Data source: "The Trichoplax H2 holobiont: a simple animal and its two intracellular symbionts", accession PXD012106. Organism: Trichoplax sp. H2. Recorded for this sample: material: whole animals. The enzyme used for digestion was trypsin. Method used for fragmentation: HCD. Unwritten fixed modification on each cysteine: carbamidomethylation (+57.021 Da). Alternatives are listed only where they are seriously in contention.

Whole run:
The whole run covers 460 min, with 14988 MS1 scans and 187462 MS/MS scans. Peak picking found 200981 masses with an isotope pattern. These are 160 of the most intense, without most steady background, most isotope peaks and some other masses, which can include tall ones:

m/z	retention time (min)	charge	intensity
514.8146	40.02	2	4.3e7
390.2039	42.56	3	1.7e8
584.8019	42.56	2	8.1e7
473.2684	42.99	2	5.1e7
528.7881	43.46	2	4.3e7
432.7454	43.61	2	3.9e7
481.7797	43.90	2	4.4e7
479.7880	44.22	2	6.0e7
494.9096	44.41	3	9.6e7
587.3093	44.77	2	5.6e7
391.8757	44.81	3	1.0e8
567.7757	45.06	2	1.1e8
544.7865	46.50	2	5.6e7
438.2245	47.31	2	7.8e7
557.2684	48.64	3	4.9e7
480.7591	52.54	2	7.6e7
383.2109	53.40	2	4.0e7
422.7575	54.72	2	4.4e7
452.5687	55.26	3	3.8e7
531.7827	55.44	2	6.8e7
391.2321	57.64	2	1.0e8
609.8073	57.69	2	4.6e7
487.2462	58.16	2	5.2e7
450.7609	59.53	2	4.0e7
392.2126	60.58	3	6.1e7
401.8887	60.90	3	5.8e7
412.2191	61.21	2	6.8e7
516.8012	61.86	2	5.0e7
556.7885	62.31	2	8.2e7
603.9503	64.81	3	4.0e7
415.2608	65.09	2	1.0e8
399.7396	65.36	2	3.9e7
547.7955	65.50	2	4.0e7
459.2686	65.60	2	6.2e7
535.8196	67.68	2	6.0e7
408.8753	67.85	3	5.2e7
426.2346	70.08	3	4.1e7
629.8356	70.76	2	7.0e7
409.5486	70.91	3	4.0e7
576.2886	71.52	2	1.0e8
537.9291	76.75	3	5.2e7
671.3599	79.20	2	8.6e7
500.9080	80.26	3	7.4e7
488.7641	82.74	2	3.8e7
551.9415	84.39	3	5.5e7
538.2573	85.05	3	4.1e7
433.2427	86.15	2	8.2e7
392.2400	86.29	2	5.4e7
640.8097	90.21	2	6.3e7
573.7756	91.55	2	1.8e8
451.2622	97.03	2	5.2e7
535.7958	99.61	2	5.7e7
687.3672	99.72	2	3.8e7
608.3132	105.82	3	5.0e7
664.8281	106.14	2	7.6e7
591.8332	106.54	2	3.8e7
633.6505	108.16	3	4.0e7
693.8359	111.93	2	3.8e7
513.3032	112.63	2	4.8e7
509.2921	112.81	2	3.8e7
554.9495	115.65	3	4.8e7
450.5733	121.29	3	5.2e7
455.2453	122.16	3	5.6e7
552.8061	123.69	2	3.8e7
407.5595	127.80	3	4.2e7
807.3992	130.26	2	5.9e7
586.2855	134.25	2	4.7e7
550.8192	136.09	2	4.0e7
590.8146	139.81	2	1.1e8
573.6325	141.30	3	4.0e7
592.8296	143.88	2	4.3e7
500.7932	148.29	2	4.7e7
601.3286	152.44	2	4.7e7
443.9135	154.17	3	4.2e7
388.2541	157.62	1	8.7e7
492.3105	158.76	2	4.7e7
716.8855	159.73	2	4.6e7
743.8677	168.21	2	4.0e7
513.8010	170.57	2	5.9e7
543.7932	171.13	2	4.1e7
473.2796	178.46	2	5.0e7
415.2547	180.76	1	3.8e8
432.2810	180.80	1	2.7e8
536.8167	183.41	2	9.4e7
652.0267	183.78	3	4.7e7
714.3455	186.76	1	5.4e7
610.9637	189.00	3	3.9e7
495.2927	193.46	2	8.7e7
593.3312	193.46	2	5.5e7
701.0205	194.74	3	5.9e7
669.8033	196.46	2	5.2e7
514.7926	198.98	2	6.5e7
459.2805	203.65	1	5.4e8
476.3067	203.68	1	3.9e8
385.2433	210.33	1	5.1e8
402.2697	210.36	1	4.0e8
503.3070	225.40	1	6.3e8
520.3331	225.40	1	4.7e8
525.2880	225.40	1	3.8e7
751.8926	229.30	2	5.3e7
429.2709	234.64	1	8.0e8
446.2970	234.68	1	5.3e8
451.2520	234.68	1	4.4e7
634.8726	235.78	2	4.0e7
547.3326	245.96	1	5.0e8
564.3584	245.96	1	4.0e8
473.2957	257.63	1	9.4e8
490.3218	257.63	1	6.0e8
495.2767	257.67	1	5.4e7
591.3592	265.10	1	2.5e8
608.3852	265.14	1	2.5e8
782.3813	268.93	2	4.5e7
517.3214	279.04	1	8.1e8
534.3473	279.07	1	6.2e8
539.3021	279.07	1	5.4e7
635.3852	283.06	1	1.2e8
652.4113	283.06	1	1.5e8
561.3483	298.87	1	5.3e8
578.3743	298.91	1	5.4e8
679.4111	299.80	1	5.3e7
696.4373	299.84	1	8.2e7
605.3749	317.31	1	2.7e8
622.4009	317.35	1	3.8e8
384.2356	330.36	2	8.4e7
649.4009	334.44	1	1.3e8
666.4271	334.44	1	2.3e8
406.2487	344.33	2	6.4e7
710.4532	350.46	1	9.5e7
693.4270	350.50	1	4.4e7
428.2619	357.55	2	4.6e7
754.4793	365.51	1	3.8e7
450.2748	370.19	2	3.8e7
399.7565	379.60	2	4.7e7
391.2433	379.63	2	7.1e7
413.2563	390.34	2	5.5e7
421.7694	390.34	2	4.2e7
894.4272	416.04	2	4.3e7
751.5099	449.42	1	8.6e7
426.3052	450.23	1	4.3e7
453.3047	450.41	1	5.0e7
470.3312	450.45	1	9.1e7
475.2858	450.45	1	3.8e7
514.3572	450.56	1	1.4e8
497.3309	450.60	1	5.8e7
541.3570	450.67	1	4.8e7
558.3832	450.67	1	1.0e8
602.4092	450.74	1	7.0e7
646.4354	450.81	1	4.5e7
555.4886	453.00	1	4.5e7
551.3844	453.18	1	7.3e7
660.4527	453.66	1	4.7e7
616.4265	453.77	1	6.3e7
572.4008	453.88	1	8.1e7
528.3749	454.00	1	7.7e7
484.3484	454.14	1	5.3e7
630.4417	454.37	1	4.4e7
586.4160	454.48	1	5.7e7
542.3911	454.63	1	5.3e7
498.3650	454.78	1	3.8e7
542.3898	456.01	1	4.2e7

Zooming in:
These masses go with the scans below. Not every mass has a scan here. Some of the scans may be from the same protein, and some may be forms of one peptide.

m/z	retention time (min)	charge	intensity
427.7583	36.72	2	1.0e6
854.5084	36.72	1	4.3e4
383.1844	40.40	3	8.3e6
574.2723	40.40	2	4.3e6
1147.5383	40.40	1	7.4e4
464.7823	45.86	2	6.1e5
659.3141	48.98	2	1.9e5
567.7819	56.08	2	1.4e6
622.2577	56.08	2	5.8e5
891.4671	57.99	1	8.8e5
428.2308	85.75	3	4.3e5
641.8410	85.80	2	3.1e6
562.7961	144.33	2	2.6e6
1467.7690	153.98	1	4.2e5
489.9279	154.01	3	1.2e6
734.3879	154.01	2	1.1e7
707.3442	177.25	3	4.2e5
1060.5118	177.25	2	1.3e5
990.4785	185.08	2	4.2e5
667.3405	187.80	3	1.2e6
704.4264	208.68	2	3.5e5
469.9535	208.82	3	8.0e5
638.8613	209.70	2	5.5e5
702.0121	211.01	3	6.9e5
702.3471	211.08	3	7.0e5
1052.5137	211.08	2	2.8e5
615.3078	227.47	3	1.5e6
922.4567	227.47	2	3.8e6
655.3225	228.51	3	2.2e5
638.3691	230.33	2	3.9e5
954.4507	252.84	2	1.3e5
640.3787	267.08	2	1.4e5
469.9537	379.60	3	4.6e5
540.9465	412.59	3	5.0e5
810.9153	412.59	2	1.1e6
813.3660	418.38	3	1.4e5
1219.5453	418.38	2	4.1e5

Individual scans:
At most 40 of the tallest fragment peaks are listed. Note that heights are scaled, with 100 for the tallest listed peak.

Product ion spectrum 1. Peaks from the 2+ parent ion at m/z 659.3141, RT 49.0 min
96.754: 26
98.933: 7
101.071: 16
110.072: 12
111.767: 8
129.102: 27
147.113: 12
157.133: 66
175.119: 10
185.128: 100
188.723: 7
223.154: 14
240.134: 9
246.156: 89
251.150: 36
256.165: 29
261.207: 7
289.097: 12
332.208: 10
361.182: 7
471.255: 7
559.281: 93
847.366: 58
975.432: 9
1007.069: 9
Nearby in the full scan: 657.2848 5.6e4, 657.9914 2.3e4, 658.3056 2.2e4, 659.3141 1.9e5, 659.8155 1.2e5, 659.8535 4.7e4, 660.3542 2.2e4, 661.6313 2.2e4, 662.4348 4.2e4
Candidates, best first:
- IAASQCQPTDAR | 70%
- LAASQCQPTDAR | 30%
From: Aminopeptidase (TRIADDRAFT_35766, B3RU54, Trichoplax adhaerens)
Matched peaks for the first candidate: 101.071 Imm-Q; 157.133 a2; 175.119 y1; 185.128 b2; 246.156 y2; 256.165 b3; 289.097 int(QC); 361.182 y3; 471.255 b5; 559.281 y5; 847.366 y7; 975.432 y8

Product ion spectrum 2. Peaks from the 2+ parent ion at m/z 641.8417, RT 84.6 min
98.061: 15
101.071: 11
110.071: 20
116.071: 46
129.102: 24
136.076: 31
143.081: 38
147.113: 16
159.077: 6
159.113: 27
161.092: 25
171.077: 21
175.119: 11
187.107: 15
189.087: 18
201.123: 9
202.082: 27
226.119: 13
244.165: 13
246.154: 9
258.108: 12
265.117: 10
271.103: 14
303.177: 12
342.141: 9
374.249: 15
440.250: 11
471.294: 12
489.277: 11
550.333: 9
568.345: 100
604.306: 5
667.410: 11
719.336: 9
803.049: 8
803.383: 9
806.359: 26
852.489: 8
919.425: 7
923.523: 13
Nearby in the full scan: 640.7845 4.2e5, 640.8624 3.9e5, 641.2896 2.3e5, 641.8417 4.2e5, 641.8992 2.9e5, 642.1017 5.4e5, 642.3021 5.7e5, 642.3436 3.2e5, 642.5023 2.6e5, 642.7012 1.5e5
Candidates, best first:
- SNSAANAVPPNLK | 99%
From: Aminopeptidase (TRIADDRAFT_35766, B3RU54, Trichoplax adhaerens)
Matched peaks: 129.102 y1-H2O; 147.113 y1; 202.082 b2; 271.103 b3-H2O; 342.141 b4-H2O; 471.294 y4; 489.277 y10-NH3++; 568.345 y5; 667.410 y6; 852.489 y8; 923.523 y9

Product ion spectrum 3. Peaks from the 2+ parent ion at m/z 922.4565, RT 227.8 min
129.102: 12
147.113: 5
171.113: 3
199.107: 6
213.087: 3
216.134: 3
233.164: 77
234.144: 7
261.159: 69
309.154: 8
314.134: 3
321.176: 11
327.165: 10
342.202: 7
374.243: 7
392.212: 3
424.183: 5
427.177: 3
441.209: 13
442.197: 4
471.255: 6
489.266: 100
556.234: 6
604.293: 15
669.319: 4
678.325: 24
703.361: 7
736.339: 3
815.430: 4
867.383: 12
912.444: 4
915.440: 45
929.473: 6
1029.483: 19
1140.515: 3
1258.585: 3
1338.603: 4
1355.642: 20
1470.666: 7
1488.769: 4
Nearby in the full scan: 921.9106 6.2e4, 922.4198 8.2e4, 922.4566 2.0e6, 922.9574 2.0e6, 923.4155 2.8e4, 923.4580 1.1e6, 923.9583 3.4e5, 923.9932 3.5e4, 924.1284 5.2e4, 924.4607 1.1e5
Candidates, best first:
- FLLDPTQNPDVDPASSK | 99%
From: Aminopeptidase (TRIADDRAFT_35766, B3RU54, Trichoplax adhaerens)
Matched peaks: 129.102 y1-H2O; 147.113 y1; 171.113 int(PT-CO); 199.107 int(PT); 213.087 int(DP); 216.134 y2-H2O; 233.164 a2; 234.144 y2; 261.159 b2; 309.154 int(PTQ-H2O); 314.134 int(DPT); 321.176 y3; 327.165 int(PTQ); 342.202 int(LLD); 374.243 b3; 392.212 y4; 441.209 int(PTQN); 471.255 b4-H2O; 489.266 b4; 604.293 y6; 669.319 y13-H2O++; 678.325 y13++; 703.361 y7; 815.430 b7; 912.444 b8-NH3; 915.440 y9; 929.473 b8; 1029.483 y10; 1140.515 y11-NH3; 1258.585 y12; 1355.642 b12; 1470.666 y14

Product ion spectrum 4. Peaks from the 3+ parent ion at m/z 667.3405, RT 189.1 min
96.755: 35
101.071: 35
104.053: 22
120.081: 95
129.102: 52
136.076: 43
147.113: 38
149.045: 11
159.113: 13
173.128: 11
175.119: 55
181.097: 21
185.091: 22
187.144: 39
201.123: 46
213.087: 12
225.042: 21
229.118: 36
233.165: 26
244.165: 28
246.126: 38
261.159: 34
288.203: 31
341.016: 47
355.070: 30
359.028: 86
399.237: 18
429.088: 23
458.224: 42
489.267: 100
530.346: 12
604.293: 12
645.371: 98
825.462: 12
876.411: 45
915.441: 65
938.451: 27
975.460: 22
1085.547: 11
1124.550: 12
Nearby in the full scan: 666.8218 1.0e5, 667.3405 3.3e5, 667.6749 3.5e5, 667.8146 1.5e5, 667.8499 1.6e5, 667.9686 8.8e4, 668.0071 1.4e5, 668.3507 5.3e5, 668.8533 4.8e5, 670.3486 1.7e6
Against scan 3, the neutral mass is about 156.10 Da heavier. The peaks in common include scan 3's y1, y6 and y9. Moved by the same mass: scan 3's b3 to 530.346 (b4 here), b4 to 645.371 (b5 here).
Candidates, best first:
- RFLLDPTQNPDVDPASSK | 90%
From: Aminopeptidase (TRIADDRAFT_35766, B3RU54, Trichoplax adhaerens)
Matched peaks: 101.071 Imm-Q; 120.081 Imm-F; 129.102 y1-H2O; 147.113 y1; 458.224 y9++; 489.267 y5; 530.346 b4; 604.293 y6; 645.371 b5; 825.462 b7-H2O; 915.441 y9

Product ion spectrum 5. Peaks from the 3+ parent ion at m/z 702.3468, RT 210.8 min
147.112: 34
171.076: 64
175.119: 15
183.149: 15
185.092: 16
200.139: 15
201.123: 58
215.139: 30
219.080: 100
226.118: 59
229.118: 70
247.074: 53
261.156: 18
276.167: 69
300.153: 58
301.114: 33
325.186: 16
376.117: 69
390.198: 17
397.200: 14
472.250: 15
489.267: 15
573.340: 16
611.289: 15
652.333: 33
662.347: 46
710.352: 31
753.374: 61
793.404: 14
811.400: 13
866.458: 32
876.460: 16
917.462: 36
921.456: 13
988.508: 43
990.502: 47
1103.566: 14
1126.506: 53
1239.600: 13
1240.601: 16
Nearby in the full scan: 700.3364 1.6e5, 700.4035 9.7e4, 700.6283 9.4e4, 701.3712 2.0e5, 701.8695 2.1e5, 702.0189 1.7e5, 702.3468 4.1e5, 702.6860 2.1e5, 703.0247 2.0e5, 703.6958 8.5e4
Candidates, best first:
- DMEITTTPQVATDQALQNK picked at isotope +1 | 90%
From: Aminopeptidase (TRIADDRAFT_35766, B3RU54, Trichoplax adhaerens)
Matched peaks: 147.112 y1; 219.080 a2; 247.074 b2; 261.156 y2; 300.153 int(TTP); 325.186 int(PQV); 376.117 b3; 573.340 y5; 917.462 y8; 988.508 y9

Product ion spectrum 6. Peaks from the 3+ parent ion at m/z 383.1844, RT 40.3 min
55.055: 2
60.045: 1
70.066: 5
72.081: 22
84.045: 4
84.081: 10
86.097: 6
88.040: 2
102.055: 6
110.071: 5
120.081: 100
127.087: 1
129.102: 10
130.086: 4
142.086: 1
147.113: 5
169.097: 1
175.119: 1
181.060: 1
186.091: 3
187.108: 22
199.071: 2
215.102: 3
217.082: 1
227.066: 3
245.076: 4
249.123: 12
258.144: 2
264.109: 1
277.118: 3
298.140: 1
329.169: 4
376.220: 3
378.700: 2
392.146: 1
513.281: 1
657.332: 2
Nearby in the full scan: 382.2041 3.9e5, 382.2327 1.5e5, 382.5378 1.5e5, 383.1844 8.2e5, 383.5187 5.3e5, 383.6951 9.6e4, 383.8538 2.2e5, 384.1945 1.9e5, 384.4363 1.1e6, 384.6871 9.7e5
Candidates, best first:
- FEDVGSHTQK | 99%
From: Aminopeptidase (TRIADDRAFT_35766, B3RU54, Trichoplax adhaerens)
Matched peaks: 60.045 Imm-S; 72.081 Imm-V; 84.045 Imm-E-H2O; 84.081 Imm-K-NH3; 88.040 Imm-D; 102.055 Imm-E; 110.071 Imm-H; 120.081 Imm-F; 129.102 y1-H2O; 130.086 y1-NH3; 147.113 y1; 187.108 int(DV-CO); 215.102 int(DV); 217.082 int(ED-CO); 227.066 int(ED-H2O); 245.076 int(ED); 249.123 a2; 258.144 y2-NH3; 277.118 b2; 329.169 y6++; 376.220 y3; 378.700 y7++; 392.146 b3; 513.281 y4; 657.332 y6

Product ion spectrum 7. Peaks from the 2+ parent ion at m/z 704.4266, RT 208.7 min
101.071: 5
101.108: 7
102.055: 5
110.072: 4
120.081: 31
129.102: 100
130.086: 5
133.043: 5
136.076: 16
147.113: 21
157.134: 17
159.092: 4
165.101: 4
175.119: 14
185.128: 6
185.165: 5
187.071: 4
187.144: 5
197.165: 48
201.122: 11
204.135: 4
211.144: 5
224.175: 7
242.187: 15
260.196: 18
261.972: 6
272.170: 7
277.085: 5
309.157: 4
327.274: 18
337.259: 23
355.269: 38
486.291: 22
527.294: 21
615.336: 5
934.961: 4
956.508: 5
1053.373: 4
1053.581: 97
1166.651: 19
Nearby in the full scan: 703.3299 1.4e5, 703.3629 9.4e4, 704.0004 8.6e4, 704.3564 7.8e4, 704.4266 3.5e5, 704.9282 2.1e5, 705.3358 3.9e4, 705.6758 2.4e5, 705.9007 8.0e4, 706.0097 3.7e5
Candidates, best first:
- KIIPLLDEPELK | 99%
From: Aminopeptidase (TRIADDRAFT_35766, B3RU54, Trichoplax adhaerens)
Matched peaks: 101.108 a1; 102.055 Imm-E; 129.102 y1-H2O; 130.086 y1-NH3; 147.113 y1; 211.144 int(IP); 224.175 b2-H2O; 242.187 b2; 260.196 y2; 327.274 a3; 337.259 b3-H2O; 355.269 b3; 486.291 y4; 527.294 y9++; 615.336 y5; 1053.581 y9

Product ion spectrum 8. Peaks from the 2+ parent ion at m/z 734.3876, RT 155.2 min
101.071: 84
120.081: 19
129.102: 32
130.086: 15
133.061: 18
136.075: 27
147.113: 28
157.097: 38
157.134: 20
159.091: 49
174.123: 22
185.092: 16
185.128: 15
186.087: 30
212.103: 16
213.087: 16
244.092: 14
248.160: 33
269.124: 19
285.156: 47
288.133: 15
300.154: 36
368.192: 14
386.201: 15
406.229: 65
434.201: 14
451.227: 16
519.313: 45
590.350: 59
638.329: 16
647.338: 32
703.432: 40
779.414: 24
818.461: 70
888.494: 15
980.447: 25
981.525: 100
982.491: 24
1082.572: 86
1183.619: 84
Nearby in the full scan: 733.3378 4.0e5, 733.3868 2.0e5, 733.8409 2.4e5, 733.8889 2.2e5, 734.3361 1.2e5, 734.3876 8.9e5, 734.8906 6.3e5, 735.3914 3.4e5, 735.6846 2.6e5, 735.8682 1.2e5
Candidates, best first:
- VGQTTYDIALGTTK | 99%
From: Aminopeptidase (TRIADDRAFT_35766, B3RU54, Trichoplax adhaerens)
Matched peaks: 101.071 Imm-Q; 129.102 a2; 130.086 y1-NH3; 136.075 Imm-Y; 147.113 y1; 157.097 b2; 157.134 int(IA-CO); 185.128 int(IA); 186.087 int(GQ); 248.160 y2; 285.156 b3; 300.154 int(DIA); 368.192 b4-H2O; 386.201 b4; 406.229 y4; 519.313 y5; 590.350 y6; 647.338 y12-H2O++; 703.432 y7; 818.461 y8; 981.525 y9; 1082.572 y10; 1183.619 y11

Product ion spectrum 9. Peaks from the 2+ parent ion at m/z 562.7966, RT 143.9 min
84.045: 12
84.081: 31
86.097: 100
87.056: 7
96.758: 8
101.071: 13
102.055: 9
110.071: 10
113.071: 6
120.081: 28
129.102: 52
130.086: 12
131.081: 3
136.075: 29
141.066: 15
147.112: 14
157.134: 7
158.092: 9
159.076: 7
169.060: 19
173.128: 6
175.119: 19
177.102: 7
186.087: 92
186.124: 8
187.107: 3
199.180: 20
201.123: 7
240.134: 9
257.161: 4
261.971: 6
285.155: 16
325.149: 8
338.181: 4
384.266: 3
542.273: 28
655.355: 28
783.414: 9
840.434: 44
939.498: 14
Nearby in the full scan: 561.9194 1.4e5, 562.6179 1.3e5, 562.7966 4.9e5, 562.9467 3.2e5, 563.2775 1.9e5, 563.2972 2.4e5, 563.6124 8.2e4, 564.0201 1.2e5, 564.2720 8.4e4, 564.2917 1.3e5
Candidates, best first:
- ANVGQLGFYR | 99%
From: Aminopeptidase (TRIADDRAFT_35766, B3RU54, Trichoplax adhaerens)
Matched peaks: 84.045 Imm-Q-NH3; 86.097 Imm-L/I; 87.056 Imm-N; 101.071 Imm-Q; 120.081 Imm-F; 136.075 Imm-Y; 158.092 a2; 169.060 b2-NH3; 175.119 y1; 186.087 b2; 257.161 a3; 285.155 b3; 325.149 b4-NH3; 338.181 y2; 542.273 y4; 655.355 y5; 783.414 y6; 840.434 y7; 939.498 y8

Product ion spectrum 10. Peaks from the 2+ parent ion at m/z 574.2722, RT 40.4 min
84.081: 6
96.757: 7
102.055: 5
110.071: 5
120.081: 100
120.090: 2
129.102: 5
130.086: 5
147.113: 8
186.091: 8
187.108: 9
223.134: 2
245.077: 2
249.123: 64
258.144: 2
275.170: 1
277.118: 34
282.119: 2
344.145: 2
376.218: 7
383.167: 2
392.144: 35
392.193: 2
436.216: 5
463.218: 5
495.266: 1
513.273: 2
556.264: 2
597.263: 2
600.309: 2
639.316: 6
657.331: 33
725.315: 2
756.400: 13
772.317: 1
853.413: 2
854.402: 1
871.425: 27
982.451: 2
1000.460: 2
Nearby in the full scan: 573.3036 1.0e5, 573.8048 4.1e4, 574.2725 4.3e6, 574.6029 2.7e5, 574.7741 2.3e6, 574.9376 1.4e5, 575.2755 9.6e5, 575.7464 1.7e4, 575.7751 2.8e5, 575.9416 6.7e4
Same neutral mass as scan 6, at another charge and at about the same time. Shared peaks include that scan's b2, b3, y1, y3, y4 and y6.
Candidates, best first:
- FEDVGSHTQK | 99%
From: Aminopeptidase (TRIADDRAFT_35766, B3RU54, Trichoplax adhaerens)
Matched peaks: 84.081 Imm-K-NH3; 102.055 Imm-E; 110.071 Imm-H; 120.081 Imm-F; 129.102 y1-H2O; 130.086 y1-NH3; 147.113 y1; 245.077 int(ED); 249.123 a2; 258.144 y2-NH3; 275.170 y2; 277.118 b2; 282.119 int(GSH); 344.145 int(EDV); 376.218 y3; 383.167 int(GSHT); 392.144 b3; 436.216 y8++; 495.266 y4-H2O; 513.273 y4; 600.309 y5; 639.316 y6-H2O; 657.331 y6; 756.400 y7; 772.317 b7; 853.413 y8-H2O; 854.402 y8-NH3; 871.425 y8; 982.451 y9-H2O; 1000.460 y9

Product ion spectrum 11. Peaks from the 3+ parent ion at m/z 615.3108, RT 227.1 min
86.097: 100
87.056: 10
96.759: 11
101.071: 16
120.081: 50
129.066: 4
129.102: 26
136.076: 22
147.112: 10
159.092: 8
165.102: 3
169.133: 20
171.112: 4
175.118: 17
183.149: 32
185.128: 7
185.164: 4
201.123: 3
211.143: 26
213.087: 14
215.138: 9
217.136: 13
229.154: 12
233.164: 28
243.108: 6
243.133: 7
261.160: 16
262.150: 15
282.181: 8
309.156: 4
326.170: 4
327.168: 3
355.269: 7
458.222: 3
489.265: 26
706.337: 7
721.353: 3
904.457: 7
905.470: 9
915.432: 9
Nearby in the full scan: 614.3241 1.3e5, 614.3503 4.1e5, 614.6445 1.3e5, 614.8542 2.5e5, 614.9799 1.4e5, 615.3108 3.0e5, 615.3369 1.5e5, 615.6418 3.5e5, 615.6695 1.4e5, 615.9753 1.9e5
Same neutral mass as scan 3, at another charge. Shared peaks include scan 3's b2, b4, y1 and y9.
Candidates, best first:
- FLLDPTQNPDVDPASSK | 90%
From: Aminopeptidase (TRIADDRAFT_35766, B3RU54, Trichoplax adhaerens)
Matched peaks: 86.097 Imm-L/I; 87.056 Imm-N; 101.071 Imm-Q; 120.081 Imm-F; 129.102 y1-H2O; 147.112 y1; 213.087 int(DP); 233.164 a2; 243.108 int(QN); 261.160 b2; 326.170 int(LDP); 458.222 y9++; 489.265 b4; 915.432 y9

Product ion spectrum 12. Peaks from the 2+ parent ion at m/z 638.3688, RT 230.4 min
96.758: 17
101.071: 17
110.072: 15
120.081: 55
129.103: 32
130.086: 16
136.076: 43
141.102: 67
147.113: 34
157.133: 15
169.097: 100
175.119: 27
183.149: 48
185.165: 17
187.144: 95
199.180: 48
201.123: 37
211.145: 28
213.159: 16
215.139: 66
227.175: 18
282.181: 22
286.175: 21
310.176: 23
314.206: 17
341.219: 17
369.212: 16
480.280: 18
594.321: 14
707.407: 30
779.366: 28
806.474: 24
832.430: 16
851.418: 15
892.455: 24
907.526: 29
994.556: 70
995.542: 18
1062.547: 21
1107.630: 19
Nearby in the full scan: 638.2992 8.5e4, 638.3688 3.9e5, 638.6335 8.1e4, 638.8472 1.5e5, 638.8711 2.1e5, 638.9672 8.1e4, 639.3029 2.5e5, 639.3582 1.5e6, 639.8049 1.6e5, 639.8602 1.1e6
Candidates, best first:
- APLSTVLNGLYK | 99%
From: Aminopeptidase (TRIADDRAFT_35766, B3RU54, Trichoplax adhaerens)
Matched peaks: 129.103 y1-H2O; 130.086 y1-NH3; 136.076 Imm-Y; 141.102 a2; 147.113 y1; 169.097 b2; 183.149 int(PL-CO); 185.165 int(VL-CO); 201.123 int(LS); 211.145 int(PL); 213.159 int(VL); 282.181 b3; 310.176 y2; 314.206 int(TVL); 341.219 a4; 369.212 b4; 480.280 y4; 594.321 y5; 707.407 y6; 806.474 y7; 907.526 y8; 994.556 y9; 1107.630 y10

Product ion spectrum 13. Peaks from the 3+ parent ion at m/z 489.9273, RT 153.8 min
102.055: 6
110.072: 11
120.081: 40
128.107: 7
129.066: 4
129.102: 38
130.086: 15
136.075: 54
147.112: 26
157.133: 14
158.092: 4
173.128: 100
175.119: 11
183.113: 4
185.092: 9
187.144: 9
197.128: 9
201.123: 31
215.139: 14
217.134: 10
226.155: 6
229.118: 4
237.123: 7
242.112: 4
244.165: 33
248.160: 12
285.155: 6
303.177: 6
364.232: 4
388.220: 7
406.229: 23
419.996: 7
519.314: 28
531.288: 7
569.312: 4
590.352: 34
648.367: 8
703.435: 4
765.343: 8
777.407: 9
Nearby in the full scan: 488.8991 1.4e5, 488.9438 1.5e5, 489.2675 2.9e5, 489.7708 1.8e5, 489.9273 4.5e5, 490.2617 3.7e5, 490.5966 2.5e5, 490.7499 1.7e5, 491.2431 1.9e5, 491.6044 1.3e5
Same neutral mass as scan 8, in a different charge state. Shared peaks include that scan's b3, y1, y2, y4, y5, y6 and y7.
Candidates, best first:
- VGQTTYDIALGTTK | 99%
From: Aminopeptidase (TRIADDRAFT_35766, B3RU54, Trichoplax adhaerens)
Matched peaks: 129.102 a2; 130.086 y1-NH3; 136.075 Imm-Y; 147.112 y1; 201.123 int(DI-CO); 229.118 int(DI); 248.160 y2; 285.155 b3; 388.220 y4-H2O; 406.229 y4; 519.314 y5; 590.352 y6; 703.435 y7; 765.343 b7

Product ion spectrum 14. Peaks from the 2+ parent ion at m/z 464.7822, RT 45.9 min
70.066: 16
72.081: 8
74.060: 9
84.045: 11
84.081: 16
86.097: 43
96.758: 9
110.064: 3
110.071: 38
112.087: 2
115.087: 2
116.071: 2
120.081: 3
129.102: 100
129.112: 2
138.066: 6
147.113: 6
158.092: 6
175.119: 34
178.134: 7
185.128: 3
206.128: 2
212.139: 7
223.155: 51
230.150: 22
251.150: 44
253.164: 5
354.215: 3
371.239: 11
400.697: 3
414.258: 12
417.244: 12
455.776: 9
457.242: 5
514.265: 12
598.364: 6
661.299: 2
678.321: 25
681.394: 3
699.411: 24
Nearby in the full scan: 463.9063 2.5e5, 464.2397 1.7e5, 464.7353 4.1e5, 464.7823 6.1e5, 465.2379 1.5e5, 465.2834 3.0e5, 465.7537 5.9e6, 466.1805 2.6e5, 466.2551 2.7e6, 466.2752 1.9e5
Candidates, best first:
- TKTNLPVR | 99%
From: Aminopeptidase (TRIADDRAFT_35766, B3RU54, Trichoplax adhaerens)
Matched peaks: 70.066 Imm-P; 72.081 Imm-V; 74.060 a1; 84.081 Imm-K-NH3; 86.097 Imm-L/I; 112.087 Imm-R-NH3; 129.112 Imm-R; 158.092 y1-NH3; 175.119 y1; 212.139 b2-H2O; 230.150 b2; 354.215 y3-NH3; 371.239 y3; 414.258 y7++; 455.776 parent-H2O++; 598.364 y5; 699.411 y6

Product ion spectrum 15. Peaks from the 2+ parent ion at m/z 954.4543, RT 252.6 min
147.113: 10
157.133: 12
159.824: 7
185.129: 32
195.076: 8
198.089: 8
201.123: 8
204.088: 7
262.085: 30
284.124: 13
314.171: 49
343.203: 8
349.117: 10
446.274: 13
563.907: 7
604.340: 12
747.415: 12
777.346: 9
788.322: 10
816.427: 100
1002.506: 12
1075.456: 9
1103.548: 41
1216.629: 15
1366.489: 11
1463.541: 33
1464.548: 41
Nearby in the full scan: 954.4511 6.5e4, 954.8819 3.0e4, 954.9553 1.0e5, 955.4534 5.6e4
Candidates, best first:
- M[Oxidation]NSNTQITWPDGTWLK | 99%
From: Aminopeptidase (TRIADDRAFT_35766, B3RU54, Trichoplax adhaerens)
Matched peaks: 147.113 y1; 198.089 b2-CH4SO; 262.085 b2; 349.117 b3; 446.274 y3; 604.340 y5; 788.322 b7-NH3; 816.427 y7; 1002.506 y8; 1075.456 b9-NH3; 1103.548 y9; 1216.629 y10

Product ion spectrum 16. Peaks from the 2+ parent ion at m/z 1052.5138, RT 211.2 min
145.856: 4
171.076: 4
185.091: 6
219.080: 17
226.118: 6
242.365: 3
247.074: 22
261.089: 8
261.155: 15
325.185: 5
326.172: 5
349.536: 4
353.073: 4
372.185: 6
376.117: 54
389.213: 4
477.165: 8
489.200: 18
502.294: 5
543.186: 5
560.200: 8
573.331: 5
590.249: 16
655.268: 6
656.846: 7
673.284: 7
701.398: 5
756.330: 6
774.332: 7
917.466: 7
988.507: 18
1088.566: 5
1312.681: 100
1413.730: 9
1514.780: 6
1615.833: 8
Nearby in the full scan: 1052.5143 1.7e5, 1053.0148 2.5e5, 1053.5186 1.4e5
Candidates, best first:
- DMEITTTPQVATDQALQNK | 99%
From: Aminopeptidase (TRIADDRAFT_35766, B3RU54, Trichoplax adhaerens)
Matched peaks: 219.080 a2; 226.118 int(PQ); 247.074 b2; 261.089 int(ME); 261.155 y2; 325.185 int(PQV); 372.185 y3-NH3; 376.117 b3; 389.213 y3; 489.200 b4; 502.294 y4; 573.331 y5; 590.249 b5; 656.846 y12++; 673.284 b6-H2O; 701.398 y6; 774.332 b7-H2O; 917.466 y8; 988.507 y9; 1312.681 y12; 1413.730 y13; 1514.780 y14; 1615.833 y15

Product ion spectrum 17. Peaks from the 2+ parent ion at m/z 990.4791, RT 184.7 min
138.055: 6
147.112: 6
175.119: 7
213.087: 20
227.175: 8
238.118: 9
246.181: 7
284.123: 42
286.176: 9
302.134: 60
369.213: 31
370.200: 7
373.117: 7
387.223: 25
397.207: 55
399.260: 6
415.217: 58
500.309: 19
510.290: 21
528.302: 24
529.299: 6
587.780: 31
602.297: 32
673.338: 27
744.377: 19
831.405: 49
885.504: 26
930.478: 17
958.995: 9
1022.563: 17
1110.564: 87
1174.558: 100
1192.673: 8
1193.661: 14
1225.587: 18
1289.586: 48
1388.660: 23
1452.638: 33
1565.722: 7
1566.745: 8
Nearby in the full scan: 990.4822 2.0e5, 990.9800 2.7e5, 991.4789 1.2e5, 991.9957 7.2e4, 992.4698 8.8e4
Candidates, best first:
- ETALLYDPM[Oxidation]VSAAGNQQR | 99%
From: Aminopeptidase (TRIADDRAFT_35766, B3RU54, Trichoplax adhaerens)
Matched peaks: 175.119 y1; 213.087 b2-H2O; 227.175 int(LL); 284.123 b3-H2O; 286.176 int(TAL); 302.134 b3; 387.223 a4; 397.207 b4-H2O; 399.260 int(TALL); 415.217 b4; 500.309 a5; 510.290 b5-H2O; 528.302 b5; 587.780 y11++; 602.297 y5; 673.338 y6; 744.377 y7; 831.405 y8; 930.478 y9; 1110.564 y11-CH4SO; 1174.558 y11; 1225.587 y12-CH4SO; 1289.586 y12; 1388.660 y13-CH4SO; 1452.638 y13; 1565.722 y14

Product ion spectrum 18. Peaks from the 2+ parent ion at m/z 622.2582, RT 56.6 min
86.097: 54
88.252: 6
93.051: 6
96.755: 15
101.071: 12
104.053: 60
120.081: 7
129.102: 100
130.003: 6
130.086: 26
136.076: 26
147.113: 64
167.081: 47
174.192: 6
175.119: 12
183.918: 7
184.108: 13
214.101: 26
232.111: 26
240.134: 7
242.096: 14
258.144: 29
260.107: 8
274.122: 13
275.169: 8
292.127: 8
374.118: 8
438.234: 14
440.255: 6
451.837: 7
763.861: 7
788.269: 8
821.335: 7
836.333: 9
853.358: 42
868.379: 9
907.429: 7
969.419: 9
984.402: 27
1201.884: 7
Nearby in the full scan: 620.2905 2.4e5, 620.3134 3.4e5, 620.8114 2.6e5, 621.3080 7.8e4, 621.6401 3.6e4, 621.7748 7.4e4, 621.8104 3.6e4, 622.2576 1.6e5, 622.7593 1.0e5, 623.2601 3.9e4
Candidates, best first:
- QMMGNEDYQK | 99%
From: Aminopeptidase (TRIADDRAFT_35766, B3RU54, Trichoplax adhaerens)
Matched peaks: 101.071 a1; 104.053 Imm-M; 129.102 y1-H2O; 130.086 y1-NH3; 136.076 Imm-Y; 147.113 y1; 232.111 a2; 242.096 b2-H2O; 258.144 y2-NH3; 260.107 b2; 275.169 y2; 292.127 int(YQ); 374.118 b3-NH3; 438.234 y3; 788.269 b7-H2O; 836.333 y7-NH3; 853.358 y7; 984.402 y8

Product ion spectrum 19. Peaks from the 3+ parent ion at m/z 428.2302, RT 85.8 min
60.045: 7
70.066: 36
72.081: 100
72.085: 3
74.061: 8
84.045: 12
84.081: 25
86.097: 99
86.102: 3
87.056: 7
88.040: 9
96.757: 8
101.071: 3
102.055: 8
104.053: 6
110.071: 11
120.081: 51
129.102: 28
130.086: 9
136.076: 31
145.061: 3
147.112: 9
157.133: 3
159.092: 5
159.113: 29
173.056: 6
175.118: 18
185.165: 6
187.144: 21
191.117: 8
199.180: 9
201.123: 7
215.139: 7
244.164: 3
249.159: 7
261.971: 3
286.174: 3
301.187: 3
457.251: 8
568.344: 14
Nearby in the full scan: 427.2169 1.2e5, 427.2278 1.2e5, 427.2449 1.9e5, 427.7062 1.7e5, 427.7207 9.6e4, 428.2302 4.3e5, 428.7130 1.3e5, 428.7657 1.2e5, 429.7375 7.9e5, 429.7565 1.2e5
Candidates, best first:
- SNSAANAVPPNLK | 60%
From: Aminopeptidase (TRIADDRAFT_35766, B3RU54, Trichoplax adhaerens), if the peptide is right
Matched peaks: 60.045 a1; 70.066 Imm-P; 72.081 Imm-V; 74.061 y1++; 84.081 Imm-K-NH3; 86.097 Imm-L/I; 87.056 Imm-N; 129.102 y1-H2O; 130.086 y1-NH3; 147.112 y1; 568.344 y5

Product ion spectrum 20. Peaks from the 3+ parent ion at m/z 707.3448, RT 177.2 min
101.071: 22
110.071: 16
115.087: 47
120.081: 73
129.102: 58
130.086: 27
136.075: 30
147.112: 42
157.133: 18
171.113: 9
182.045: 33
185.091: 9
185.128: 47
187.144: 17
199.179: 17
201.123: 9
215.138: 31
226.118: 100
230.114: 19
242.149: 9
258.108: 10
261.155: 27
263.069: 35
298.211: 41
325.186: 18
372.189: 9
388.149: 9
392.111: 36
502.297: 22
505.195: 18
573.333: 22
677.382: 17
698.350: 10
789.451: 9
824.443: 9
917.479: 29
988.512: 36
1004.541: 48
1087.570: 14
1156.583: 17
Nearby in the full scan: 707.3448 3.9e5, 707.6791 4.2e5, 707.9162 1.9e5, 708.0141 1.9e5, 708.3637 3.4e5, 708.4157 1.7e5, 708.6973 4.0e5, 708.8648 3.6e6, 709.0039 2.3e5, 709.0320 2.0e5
Relative to scan 16, the neutral mass is about 16.00 Da heavier. The peaks in common include scan 16's y2, y4, y5 and y9. Moved by the same mass: that scan's b2 to 263.069, b3 to 392.111, b4 to 505.195.
Candidates, best first:
- DM[Oxidation]EITTTPQVATDQALQNK | 99%
From: Aminopeptidase (TRIADDRAFT_35766, B3RU54, Trichoplax adhaerens)
Matched peaks: 101.071 Imm-Q; 129.102 y1-H2O; 130.086 y1-NH3; 147.112 y1; 261.155 y2; 263.069 b2; 325.186 int(PQV); 372.189 y3-NH3; 392.111 b3; 502.297 y4; 505.195 b4; 573.333 y5; 988.512 y9; 1087.570 y10

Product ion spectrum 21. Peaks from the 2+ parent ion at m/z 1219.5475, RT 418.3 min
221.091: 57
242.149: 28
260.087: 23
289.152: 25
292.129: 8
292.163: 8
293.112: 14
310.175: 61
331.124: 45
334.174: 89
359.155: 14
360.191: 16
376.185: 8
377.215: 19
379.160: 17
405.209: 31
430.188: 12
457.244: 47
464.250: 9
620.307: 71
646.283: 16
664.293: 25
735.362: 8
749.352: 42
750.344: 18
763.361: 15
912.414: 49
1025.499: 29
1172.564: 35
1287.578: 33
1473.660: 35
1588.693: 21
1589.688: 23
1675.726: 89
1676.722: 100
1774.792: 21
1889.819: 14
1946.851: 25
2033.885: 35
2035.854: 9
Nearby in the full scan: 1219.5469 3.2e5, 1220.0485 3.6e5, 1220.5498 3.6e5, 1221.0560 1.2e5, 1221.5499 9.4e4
Candidates, best first:
- YGIASGDVSDWDFLYEYFYK | 99%
From: Aminopeptidase (TRIADDRAFT_35766, B3RU54, Trichoplax adhaerens)
Matched peaks: 221.091 b2; 242.149 int(GIA); 260.087 int(SGD); 292.163 y2-H2O; 293.112 int(YE); 310.175 y2; 331.124 int(ASGD); 334.174 b3; 359.155 int(SGDV); 376.185 int(DFL); 377.215 a4; 405.209 b4; 457.244 y3; 620.307 y4; 646.283 b7-H2O; 664.293 b7; 735.362 a8; 749.352 y5; 763.361 b8; 912.414 y6; 1025.499 y7; 1172.564 y8; 1287.578 y9; 1473.660 y10; 1588.693 y11; 1589.688 y11 isotope; 1675.726 y12; 1676.722 y12 isotope; 1774.792 y13; 1889.819 y14; 1946.851 y15; 2033.885 y16

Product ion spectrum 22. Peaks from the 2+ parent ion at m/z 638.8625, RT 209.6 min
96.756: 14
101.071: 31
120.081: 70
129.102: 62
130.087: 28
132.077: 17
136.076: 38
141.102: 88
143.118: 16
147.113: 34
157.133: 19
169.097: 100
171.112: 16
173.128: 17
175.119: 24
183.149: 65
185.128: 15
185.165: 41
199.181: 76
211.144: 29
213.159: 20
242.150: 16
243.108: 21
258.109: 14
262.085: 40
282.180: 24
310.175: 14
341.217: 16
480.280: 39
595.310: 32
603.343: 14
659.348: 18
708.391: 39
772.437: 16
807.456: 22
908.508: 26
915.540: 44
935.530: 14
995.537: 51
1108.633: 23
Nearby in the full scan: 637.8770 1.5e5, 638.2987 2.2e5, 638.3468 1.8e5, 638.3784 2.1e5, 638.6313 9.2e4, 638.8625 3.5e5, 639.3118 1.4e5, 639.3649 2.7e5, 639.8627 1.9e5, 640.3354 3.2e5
Against scan 12, this peptide measures about 0.99 Da heavier. The peaks in common include scan 12's b2, b3, y1, y2 and y4. Shifted by that mass: that scan's y5 to 595.310, y6 to 708.391, y7 to 807.456, y8 to 908.508, y9 to 995.537.
Candidates, best first:
- APLSTVLN[Deamidated]GLYK | 99%
From: Aminopeptidase (TRIADDRAFT_35766, B3RU54, Trichoplax adhaerens)
Matched peaks: 129.102 y1-H2O; 130.087 y1-NH3; 136.076 Imm-Y; 141.102 a2; 143.118 int(GL-CO); 147.113 y1; 169.097 b2; 171.112 int(GL); 183.149 int(PL-CO); 185.165 int(VL-CO); 211.144 int(PL); 213.159 int(VL); 282.180 b3; 310.175 y2; 480.280 y4; 595.310 y5; 603.343 y11++; 708.391 y6; 807.456 y7; 908.508 y8; 995.537 y9; 1108.633 y10

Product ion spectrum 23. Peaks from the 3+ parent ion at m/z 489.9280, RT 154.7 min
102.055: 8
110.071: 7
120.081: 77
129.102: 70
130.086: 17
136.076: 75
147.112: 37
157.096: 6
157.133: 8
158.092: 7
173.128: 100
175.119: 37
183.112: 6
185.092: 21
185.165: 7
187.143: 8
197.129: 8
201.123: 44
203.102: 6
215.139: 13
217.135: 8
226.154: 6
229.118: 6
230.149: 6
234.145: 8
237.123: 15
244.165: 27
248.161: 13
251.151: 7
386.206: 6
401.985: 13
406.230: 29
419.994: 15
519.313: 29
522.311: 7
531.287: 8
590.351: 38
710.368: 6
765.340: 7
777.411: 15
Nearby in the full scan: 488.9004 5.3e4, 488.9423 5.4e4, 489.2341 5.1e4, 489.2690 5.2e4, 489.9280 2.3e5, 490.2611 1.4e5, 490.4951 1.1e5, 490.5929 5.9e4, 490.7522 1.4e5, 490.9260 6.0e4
The same neutral mass as scan 8, at another charge and at about the same time. The peaks in common include scan 8's b2, b4, y1, y2, y4, y5 and y6.
Candidates, best first:
- VGQTTYDIALGTTK | 99%
From: Aminopeptidase (TRIADDRAFT_35766, B3RU54, Trichoplax adhaerens)
Matched peaks: 129.102 a2; 130.086 y1-NH3; 136.076 Imm-Y; 147.112 y1; 157.096 b2; 185.092 int(TT-H2O); 201.123 int(DI-CO); 203.102 int(TT); 229.118 int(DI); 230.149 y2-H2O; 248.161 y2; 386.206 b4; 406.230 y4; 519.313 y5; 590.351 y6; 765.340 b7

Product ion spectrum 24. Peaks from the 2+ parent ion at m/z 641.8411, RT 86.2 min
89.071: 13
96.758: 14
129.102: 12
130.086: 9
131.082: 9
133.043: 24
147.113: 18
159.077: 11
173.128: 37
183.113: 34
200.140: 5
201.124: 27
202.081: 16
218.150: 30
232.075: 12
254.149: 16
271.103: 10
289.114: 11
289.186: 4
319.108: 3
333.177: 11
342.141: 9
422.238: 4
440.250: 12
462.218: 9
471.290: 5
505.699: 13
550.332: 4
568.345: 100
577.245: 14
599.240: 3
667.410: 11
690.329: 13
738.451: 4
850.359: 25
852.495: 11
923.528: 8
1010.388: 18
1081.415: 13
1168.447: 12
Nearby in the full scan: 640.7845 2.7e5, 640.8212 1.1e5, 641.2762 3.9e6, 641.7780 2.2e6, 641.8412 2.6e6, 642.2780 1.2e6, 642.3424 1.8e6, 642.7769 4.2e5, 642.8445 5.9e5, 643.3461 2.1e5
The same precursor as scan 2, but 2 min later. Shared peaks include that scan's b2, y1, y4, y5, y6, y8 and y9.
Candidates, best first:
- SNSAANAVPPNLK | 99%
From: Aminopeptidase (TRIADDRAFT_35766, B3RU54, Trichoplax adhaerens)
Matched peaks: 129.102 y1-H2O; 130.086 y1-NH3; 147.113 y1; 202.081 b2; 271.103 b3-H2O; 289.114 b3; 342.141 b4-H2O; 422.238 int(PPNL); 471.290 y4; 568.345 y5; 599.240 b7-NH3; 667.410 y6; 738.451 y7; 852.495 y8; 923.528 y9
Looks chimeric with: ISACCLDEDAK/2 at m/z 641.28, with 201.124 b2; 218.150 y2; 333.177 y3; 462.218 y4; 577.245 y5; 690.329 y6; 850.359 y7; 1010.388 y8

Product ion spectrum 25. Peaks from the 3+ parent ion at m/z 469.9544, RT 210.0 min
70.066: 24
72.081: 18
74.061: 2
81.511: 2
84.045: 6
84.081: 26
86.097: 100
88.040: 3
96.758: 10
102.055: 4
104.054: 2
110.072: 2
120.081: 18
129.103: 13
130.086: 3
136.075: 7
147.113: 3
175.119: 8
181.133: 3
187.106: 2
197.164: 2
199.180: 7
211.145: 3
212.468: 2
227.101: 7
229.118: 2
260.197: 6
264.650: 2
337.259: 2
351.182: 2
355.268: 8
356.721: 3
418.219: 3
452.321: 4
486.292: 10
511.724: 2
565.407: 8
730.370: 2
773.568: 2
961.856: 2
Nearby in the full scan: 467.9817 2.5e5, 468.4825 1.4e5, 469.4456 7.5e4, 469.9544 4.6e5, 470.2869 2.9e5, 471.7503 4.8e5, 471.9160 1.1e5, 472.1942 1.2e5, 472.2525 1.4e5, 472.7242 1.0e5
Same neutral mass as scan 7, at another charge. Recurring here: that scan's b3, y1, y2 and y4.
Candidates, best first:
- KIIPLLDEPELK | 99%
From: Aminopeptidase (TRIADDRAFT_35766, B3RU54, Trichoplax adhaerens)
Matched peaks: 70.066 Imm-P; 74.061 y1++; 84.045 Imm-E-H2O; 84.081 Imm-K-NH3; 86.097 Imm-L/I; 88.040 Imm-D; 102.055 Imm-E; 129.103 y1-H2O; 130.086 y1-NH3; 147.113 y1; 211.145 int(IP); 227.101 int(EP); 229.118 int(LD); 260.197 y2; 337.259 b3-H2O; 355.268 b3; 452.321 b4; 486.292 y4; 565.407 b5; 730.370 y6

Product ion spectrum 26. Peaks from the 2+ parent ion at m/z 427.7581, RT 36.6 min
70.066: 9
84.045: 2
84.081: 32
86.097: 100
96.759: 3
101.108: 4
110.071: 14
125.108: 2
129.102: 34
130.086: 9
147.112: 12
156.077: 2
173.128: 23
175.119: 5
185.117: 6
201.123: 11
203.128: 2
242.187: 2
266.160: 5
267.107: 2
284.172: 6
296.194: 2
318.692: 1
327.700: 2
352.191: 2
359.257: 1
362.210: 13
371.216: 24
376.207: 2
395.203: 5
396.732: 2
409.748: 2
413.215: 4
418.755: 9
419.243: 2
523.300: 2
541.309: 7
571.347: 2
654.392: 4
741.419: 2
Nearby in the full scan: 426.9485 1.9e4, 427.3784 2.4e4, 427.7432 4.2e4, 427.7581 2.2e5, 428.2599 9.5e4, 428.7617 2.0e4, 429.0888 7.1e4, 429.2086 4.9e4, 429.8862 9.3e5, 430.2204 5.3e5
Candidates, best first:
- LSIKEHK | 99%
From: Aminopeptidase (TRIADDRAFT_35766, B3RU54, Trichoplax adhaerens)
Matched peaks: 84.045 Imm-E-H2O; 84.081 Imm-K-NH3; 86.097 Imm-L/I; 101.108 Imm-K; 110.071 Imm-H; 129.102 y1-H2O; 130.086 y1-NH3; 147.112 y1; 173.128 a2; 201.123 b2; 242.187 int(IK); 266.160 y2-H2O; 267.107 int(EH); 284.172 y2; 296.194 b3-H2O; 318.692 y5-H2O++; 327.700 y5++; 362.210 y6-H2O++; 371.216 y6++; 395.203 y3-H2O; 413.215 y3; 418.755 parent-H2O++; 419.243 parent-NH3++; 523.300 y4-H2O; 541.309 y4; 571.347 b5; 654.392 y5; 741.419 y6

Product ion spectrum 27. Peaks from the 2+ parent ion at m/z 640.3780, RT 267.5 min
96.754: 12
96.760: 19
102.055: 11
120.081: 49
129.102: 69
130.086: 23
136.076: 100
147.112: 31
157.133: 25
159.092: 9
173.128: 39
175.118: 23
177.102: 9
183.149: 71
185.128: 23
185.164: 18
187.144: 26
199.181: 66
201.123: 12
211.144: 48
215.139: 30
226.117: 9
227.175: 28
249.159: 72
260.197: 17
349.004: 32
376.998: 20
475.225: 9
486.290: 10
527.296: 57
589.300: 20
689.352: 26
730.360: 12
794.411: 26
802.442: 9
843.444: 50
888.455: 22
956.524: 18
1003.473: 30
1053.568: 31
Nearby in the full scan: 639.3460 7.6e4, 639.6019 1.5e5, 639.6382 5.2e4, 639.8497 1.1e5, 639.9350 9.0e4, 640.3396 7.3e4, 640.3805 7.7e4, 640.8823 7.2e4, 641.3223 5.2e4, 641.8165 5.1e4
Compared with scan 7, the neutral mass is about 128.10 Da lighter. The peaks in common include scan 7's y1, y2, y4, y9 and y9++. Shifted by that mass: scan 7's b3 to 227.175 (b2 here).
Candidates, best first:
- IIPLLDEPELK | 99%
From: Aminopeptidase (TRIADDRAFT_35766, B3RU54, Trichoplax adhaerens)
Matched peaks: 102.055 Imm-E; 129.102 y1-H2O; 130.086 y1-NH3; 147.112 y1; 199.181 a2; 227.175 b2; 260.197 y2; 486.290 y4; 527.296 y9++; 730.360 y6; 843.444 y7; 956.524 y8; 1053.568 y9

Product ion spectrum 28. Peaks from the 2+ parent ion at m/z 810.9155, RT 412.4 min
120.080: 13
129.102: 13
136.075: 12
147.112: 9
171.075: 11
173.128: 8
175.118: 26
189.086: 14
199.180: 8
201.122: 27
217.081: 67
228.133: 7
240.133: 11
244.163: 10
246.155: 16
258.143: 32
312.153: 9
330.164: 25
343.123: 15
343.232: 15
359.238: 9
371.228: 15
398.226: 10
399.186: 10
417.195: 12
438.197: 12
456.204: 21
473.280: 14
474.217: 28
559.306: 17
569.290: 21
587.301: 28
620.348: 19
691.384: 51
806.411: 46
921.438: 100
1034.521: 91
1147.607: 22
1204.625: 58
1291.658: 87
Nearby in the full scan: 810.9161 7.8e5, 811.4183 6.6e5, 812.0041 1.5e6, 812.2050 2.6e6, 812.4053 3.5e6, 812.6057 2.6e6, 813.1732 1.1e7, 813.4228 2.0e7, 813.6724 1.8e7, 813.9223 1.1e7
Candidates, best first:
- TDISGLIDDAFNLAR | 99%
From: Aminopeptidase (TRIADDRAFT_35766, B3RU54, Trichoplax adhaerens)
Matched peaks: 120.080 Imm-F; 173.128 int(IS-CO); 175.118 y1; 189.086 a2; 201.122 int(IS); 217.081 b2; 228.133 int(NL); 240.133 int(ISG-H2O); 246.155 y2; 258.143 int(ISG); 312.153 b3-H2O; 330.164 b3; 359.238 y3; 371.228 int(ISGL); 399.186 b4-H2O; 417.195 b4; 456.204 b5-H2O; 473.280 y4; 474.217 b5; 559.306 a6; 569.290 b6-H2O; 587.301 b6; 620.348 y5; 691.384 y6; 806.411 y7; 921.438 y8; 1034.521 y9; 1147.607 y10; 1204.625 y11; 1291.658 y12

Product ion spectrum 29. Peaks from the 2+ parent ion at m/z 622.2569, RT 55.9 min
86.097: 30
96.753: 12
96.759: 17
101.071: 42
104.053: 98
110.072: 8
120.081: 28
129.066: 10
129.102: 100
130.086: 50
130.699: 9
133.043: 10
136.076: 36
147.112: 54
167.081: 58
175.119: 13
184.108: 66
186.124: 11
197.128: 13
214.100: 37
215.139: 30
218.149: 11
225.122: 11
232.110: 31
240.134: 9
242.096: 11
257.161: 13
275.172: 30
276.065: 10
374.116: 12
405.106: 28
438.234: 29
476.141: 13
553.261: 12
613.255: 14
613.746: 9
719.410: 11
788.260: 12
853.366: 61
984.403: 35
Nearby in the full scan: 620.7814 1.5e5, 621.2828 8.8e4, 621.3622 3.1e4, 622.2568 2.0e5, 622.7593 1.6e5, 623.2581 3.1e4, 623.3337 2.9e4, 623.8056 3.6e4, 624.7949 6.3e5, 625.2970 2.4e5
The same precursor as scan 18. Recurring here: scan 18's y1, y2, y3, y7 and y8.
Candidates, best first:
- QMMGNEDYQK | 99%
From: Aminopeptidase (TRIADDRAFT_35766, B3RU54, Trichoplax adhaerens)
Matched peaks: 101.071 a1; 104.053 Imm-M; 129.102 y1-H2O; 130.086 y1-NH3; 136.076 Imm-Y; 147.112 y1; 232.110 a2; 242.096 b2-H2O; 257.161 y2-H2O; 275.172 y2; 374.116 b3-NH3; 438.234 y3; 553.261 y4; 613.255 parent-H2O++; 613.746 parent-NH3++; 853.366 y7; 984.403 y8

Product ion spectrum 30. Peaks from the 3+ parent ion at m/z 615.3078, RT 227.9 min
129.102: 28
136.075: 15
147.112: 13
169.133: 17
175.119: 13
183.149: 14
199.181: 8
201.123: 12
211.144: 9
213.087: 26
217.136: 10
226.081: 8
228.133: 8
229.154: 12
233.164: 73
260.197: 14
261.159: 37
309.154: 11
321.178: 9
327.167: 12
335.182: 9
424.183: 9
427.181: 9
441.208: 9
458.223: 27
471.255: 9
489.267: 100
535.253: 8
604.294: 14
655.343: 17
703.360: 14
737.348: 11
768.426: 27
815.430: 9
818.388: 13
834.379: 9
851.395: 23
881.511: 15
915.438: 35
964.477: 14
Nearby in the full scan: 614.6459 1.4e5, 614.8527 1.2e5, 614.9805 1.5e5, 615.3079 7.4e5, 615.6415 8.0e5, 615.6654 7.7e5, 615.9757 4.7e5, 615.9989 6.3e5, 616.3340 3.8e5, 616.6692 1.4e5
The same neutral mass as scan 3, at another charge and at about the same time. Recurring here: scan 3's b2, b4, b7, y1, y3, y6, y7 and y9.
Candidates, best first:
- FLLDPTQNPDVDPASSK | 99%
From: Aminopeptidase (TRIADDRAFT_35766, B3RU54, Trichoplax adhaerens)
Matched peaks: 129.102 y1-H2O; 147.112 y1; 213.087 int(DP); 233.164 a2; 261.159 b2; 309.154 int(PTQ-H2O); 321.178 y3; 327.167 int(PTQ); 427.181 int(PDVD); 441.208 int(PTQN); 458.223 y9++; 471.255 b4-H2O; 489.267 b4; 604.294 y6; 703.360 y7; 815.430 b7; 818.388 y8; 915.438 y9

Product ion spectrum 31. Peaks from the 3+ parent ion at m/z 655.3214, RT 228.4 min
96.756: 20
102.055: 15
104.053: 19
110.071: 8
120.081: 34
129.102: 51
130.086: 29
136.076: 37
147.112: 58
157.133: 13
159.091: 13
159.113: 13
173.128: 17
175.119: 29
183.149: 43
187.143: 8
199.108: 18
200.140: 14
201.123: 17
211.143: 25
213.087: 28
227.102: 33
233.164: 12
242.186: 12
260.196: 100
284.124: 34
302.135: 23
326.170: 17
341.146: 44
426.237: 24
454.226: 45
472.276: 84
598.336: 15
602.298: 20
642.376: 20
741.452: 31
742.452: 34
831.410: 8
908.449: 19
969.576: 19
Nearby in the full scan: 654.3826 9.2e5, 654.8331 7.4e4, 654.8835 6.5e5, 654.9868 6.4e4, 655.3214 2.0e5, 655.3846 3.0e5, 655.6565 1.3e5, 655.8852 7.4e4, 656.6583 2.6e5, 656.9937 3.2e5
Against scan 17, this peptide measures about 16.00 Da lighter. Shared peaks include scan 17's b3, y1, y5 and y8.
Candidates, best first:
- ETALLYDPMVSAAGNQQR | 60%
From: Aminopeptidase (TRIADDRAFT_35766, B3RU54, Trichoplax adhaerens), if the peptide is right
Matched peaks: 102.055 a1; 104.053 Imm-M; 136.076 Imm-Y; 175.119 y1; 213.087 b2-H2O; 284.124 b3-H2O; 302.135 b3; 602.298 y5; 831.410 y8

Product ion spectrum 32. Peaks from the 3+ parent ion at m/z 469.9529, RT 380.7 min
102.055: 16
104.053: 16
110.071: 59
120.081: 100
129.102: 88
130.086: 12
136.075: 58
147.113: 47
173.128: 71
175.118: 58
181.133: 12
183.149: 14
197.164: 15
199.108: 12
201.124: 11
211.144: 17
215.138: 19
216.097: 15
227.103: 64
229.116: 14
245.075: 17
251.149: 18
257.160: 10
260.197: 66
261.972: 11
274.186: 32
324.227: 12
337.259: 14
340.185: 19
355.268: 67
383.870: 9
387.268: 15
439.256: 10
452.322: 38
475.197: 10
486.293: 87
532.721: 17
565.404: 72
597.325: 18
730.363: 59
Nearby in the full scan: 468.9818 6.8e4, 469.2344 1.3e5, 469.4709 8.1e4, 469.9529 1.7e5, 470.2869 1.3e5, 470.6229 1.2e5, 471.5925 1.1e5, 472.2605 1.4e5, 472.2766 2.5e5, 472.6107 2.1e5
The same neutral mass as scan 7, in a different charge state, but 172 min later. The peaks in common include scan 7's b3, y1, y2 and y4.
Candidates, best first:
- KIIPLLDEPELK | 99%
From: Aminopeptidase (TRIADDRAFT_35766, B3RU54, Trichoplax adhaerens)
Matched peaks: 102.055 Imm-E; 129.102 y1-H2O; 130.086 y1-NH3; 147.113 y1; 260.197 y2; 324.227 int(IIP); 337.259 b3-H2O; 340.185 int(PEL); 355.268 b3; 439.256 int(PLLD); 452.322 b4; 486.293 y4; 565.404 b5; 597.325 y5-H2O; 730.363 y6

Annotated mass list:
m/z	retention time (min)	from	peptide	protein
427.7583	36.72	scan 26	LSIKEHK	Aminopeptidase (B3RU54)
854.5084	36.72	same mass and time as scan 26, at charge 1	LSIKEHK	Aminopeptidase (B3RU54)
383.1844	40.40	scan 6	FEDVGSHTQK	Aminopeptidase (B3RU54)
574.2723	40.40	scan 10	FEDVGSHTQK	Aminopeptidase (B3RU54)
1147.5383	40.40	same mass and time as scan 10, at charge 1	FEDVGSHTQK	Aminopeptidase (B3RU54)
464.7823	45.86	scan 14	TKTNLPVR	Aminopeptidase (B3RU54)
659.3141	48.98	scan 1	IAASQCQPTDAR (I or L uncertain)	Aminopeptidase (B3RU54)
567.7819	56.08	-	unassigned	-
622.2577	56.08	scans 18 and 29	QMMGNEDYQK	Aminopeptidase (B3RU54)
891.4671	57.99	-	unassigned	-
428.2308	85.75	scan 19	SNSAANAVPPNLK (uncertain)	Aminopeptidase (B3RU54), if the peptide is right
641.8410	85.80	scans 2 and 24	SNSAANAVPPNLK	Aminopeptidase (B3RU54)
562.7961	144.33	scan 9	ANVGQLGFYR	Aminopeptidase (B3RU54)
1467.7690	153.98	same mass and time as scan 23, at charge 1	VGQTTYDIALGTTK	Aminopeptidase (B3RU54)
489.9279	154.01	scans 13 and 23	VGQTTYDIALGTTK	Aminopeptidase (B3RU54)
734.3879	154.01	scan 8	VGQTTYDIALGTTK	Aminopeptidase (B3RU54)
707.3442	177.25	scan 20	DM[Oxidation]EITTTPQVATDQALQNK	Aminopeptidase (B3RU54)
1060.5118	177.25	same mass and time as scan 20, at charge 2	DM[Oxidation]EITTTPQVATDQALQNK	Aminopeptidase (B3RU54)
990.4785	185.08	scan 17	ETALLYDPM[Oxidation]VSAAGNQQR	Aminopeptidase (B3RU54)
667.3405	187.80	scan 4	RFLLDPTQNPDVDPASSK	Aminopeptidase (B3RU54)
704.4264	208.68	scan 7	KIIPLLDEPELK	Aminopeptidase (B3RU54)
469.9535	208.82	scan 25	KIIPLLDEPELK	Aminopeptidase (B3RU54)
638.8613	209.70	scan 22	APLSTVLN[Deamidated]GLYK	Aminopeptidase (B3RU54)
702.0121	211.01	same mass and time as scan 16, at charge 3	DMEITTTPQVATDQALQNK	Aminopeptidase (B3RU54)
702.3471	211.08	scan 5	DMEITTTPQVATDQALQNK picked at isotope +1	Aminopeptidase (B3RU54)
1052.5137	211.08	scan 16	DMEITTTPQVATDQALQNK	Aminopeptidase (B3RU54)
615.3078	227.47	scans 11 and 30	FLLDPTQNPDVDPASSK	Aminopeptidase (B3RU54)
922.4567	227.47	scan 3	FLLDPTQNPDVDPASSK	Aminopeptidase (B3RU54)
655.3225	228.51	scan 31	ETALLYDPMVSAAGNQQR (uncertain)	Aminopeptidase (B3RU54), if the peptide is right
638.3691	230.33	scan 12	APLSTVLNGLYK	Aminopeptidase (B3RU54)
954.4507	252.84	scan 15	M[Oxidation]NSNTQITWPDGTWLK	Aminopeptidase (B3RU54)
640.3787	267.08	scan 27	IIPLLDEPELK	Aminopeptidase (B3RU54)
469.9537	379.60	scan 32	KIIPLLDEPELK	Aminopeptidase (B3RU54)
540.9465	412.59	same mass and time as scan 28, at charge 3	TDISGLIDDAFNLAR	Aminopeptidase (B3RU54)
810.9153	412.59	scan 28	TDISGLIDDAFNLAR	Aminopeptidase (B3RU54)
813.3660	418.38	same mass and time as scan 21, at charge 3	YGIASGDVSDWDFLYEYFYK	Aminopeptidase (B3RU54)
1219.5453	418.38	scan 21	YGIASGDVSDWDFLYEYFYK	Aminopeptidase (B3RU54)

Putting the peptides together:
- Scans 1, 2, 3, 4, 5, 6, 7, 8, 9, 10, 11, 12, 13, 14, 15, 16, 17, 18, 20, 21, 22, 23, 24, 25, 26, 27, 28, 29, 30 and 32: 18 peptides of Aminopeptidase (TRIADDRAFT_35766, B3RU54, Trichoplax adhaerens). These scans cover residues 79-104, 133-144, 157-180, 242-249, 319-336, 441-450, 515-532, 563-588, 613-641, 692-701, 732-744 and 750-769 of its 916 residues. Scans 19 and 31 may belong here too.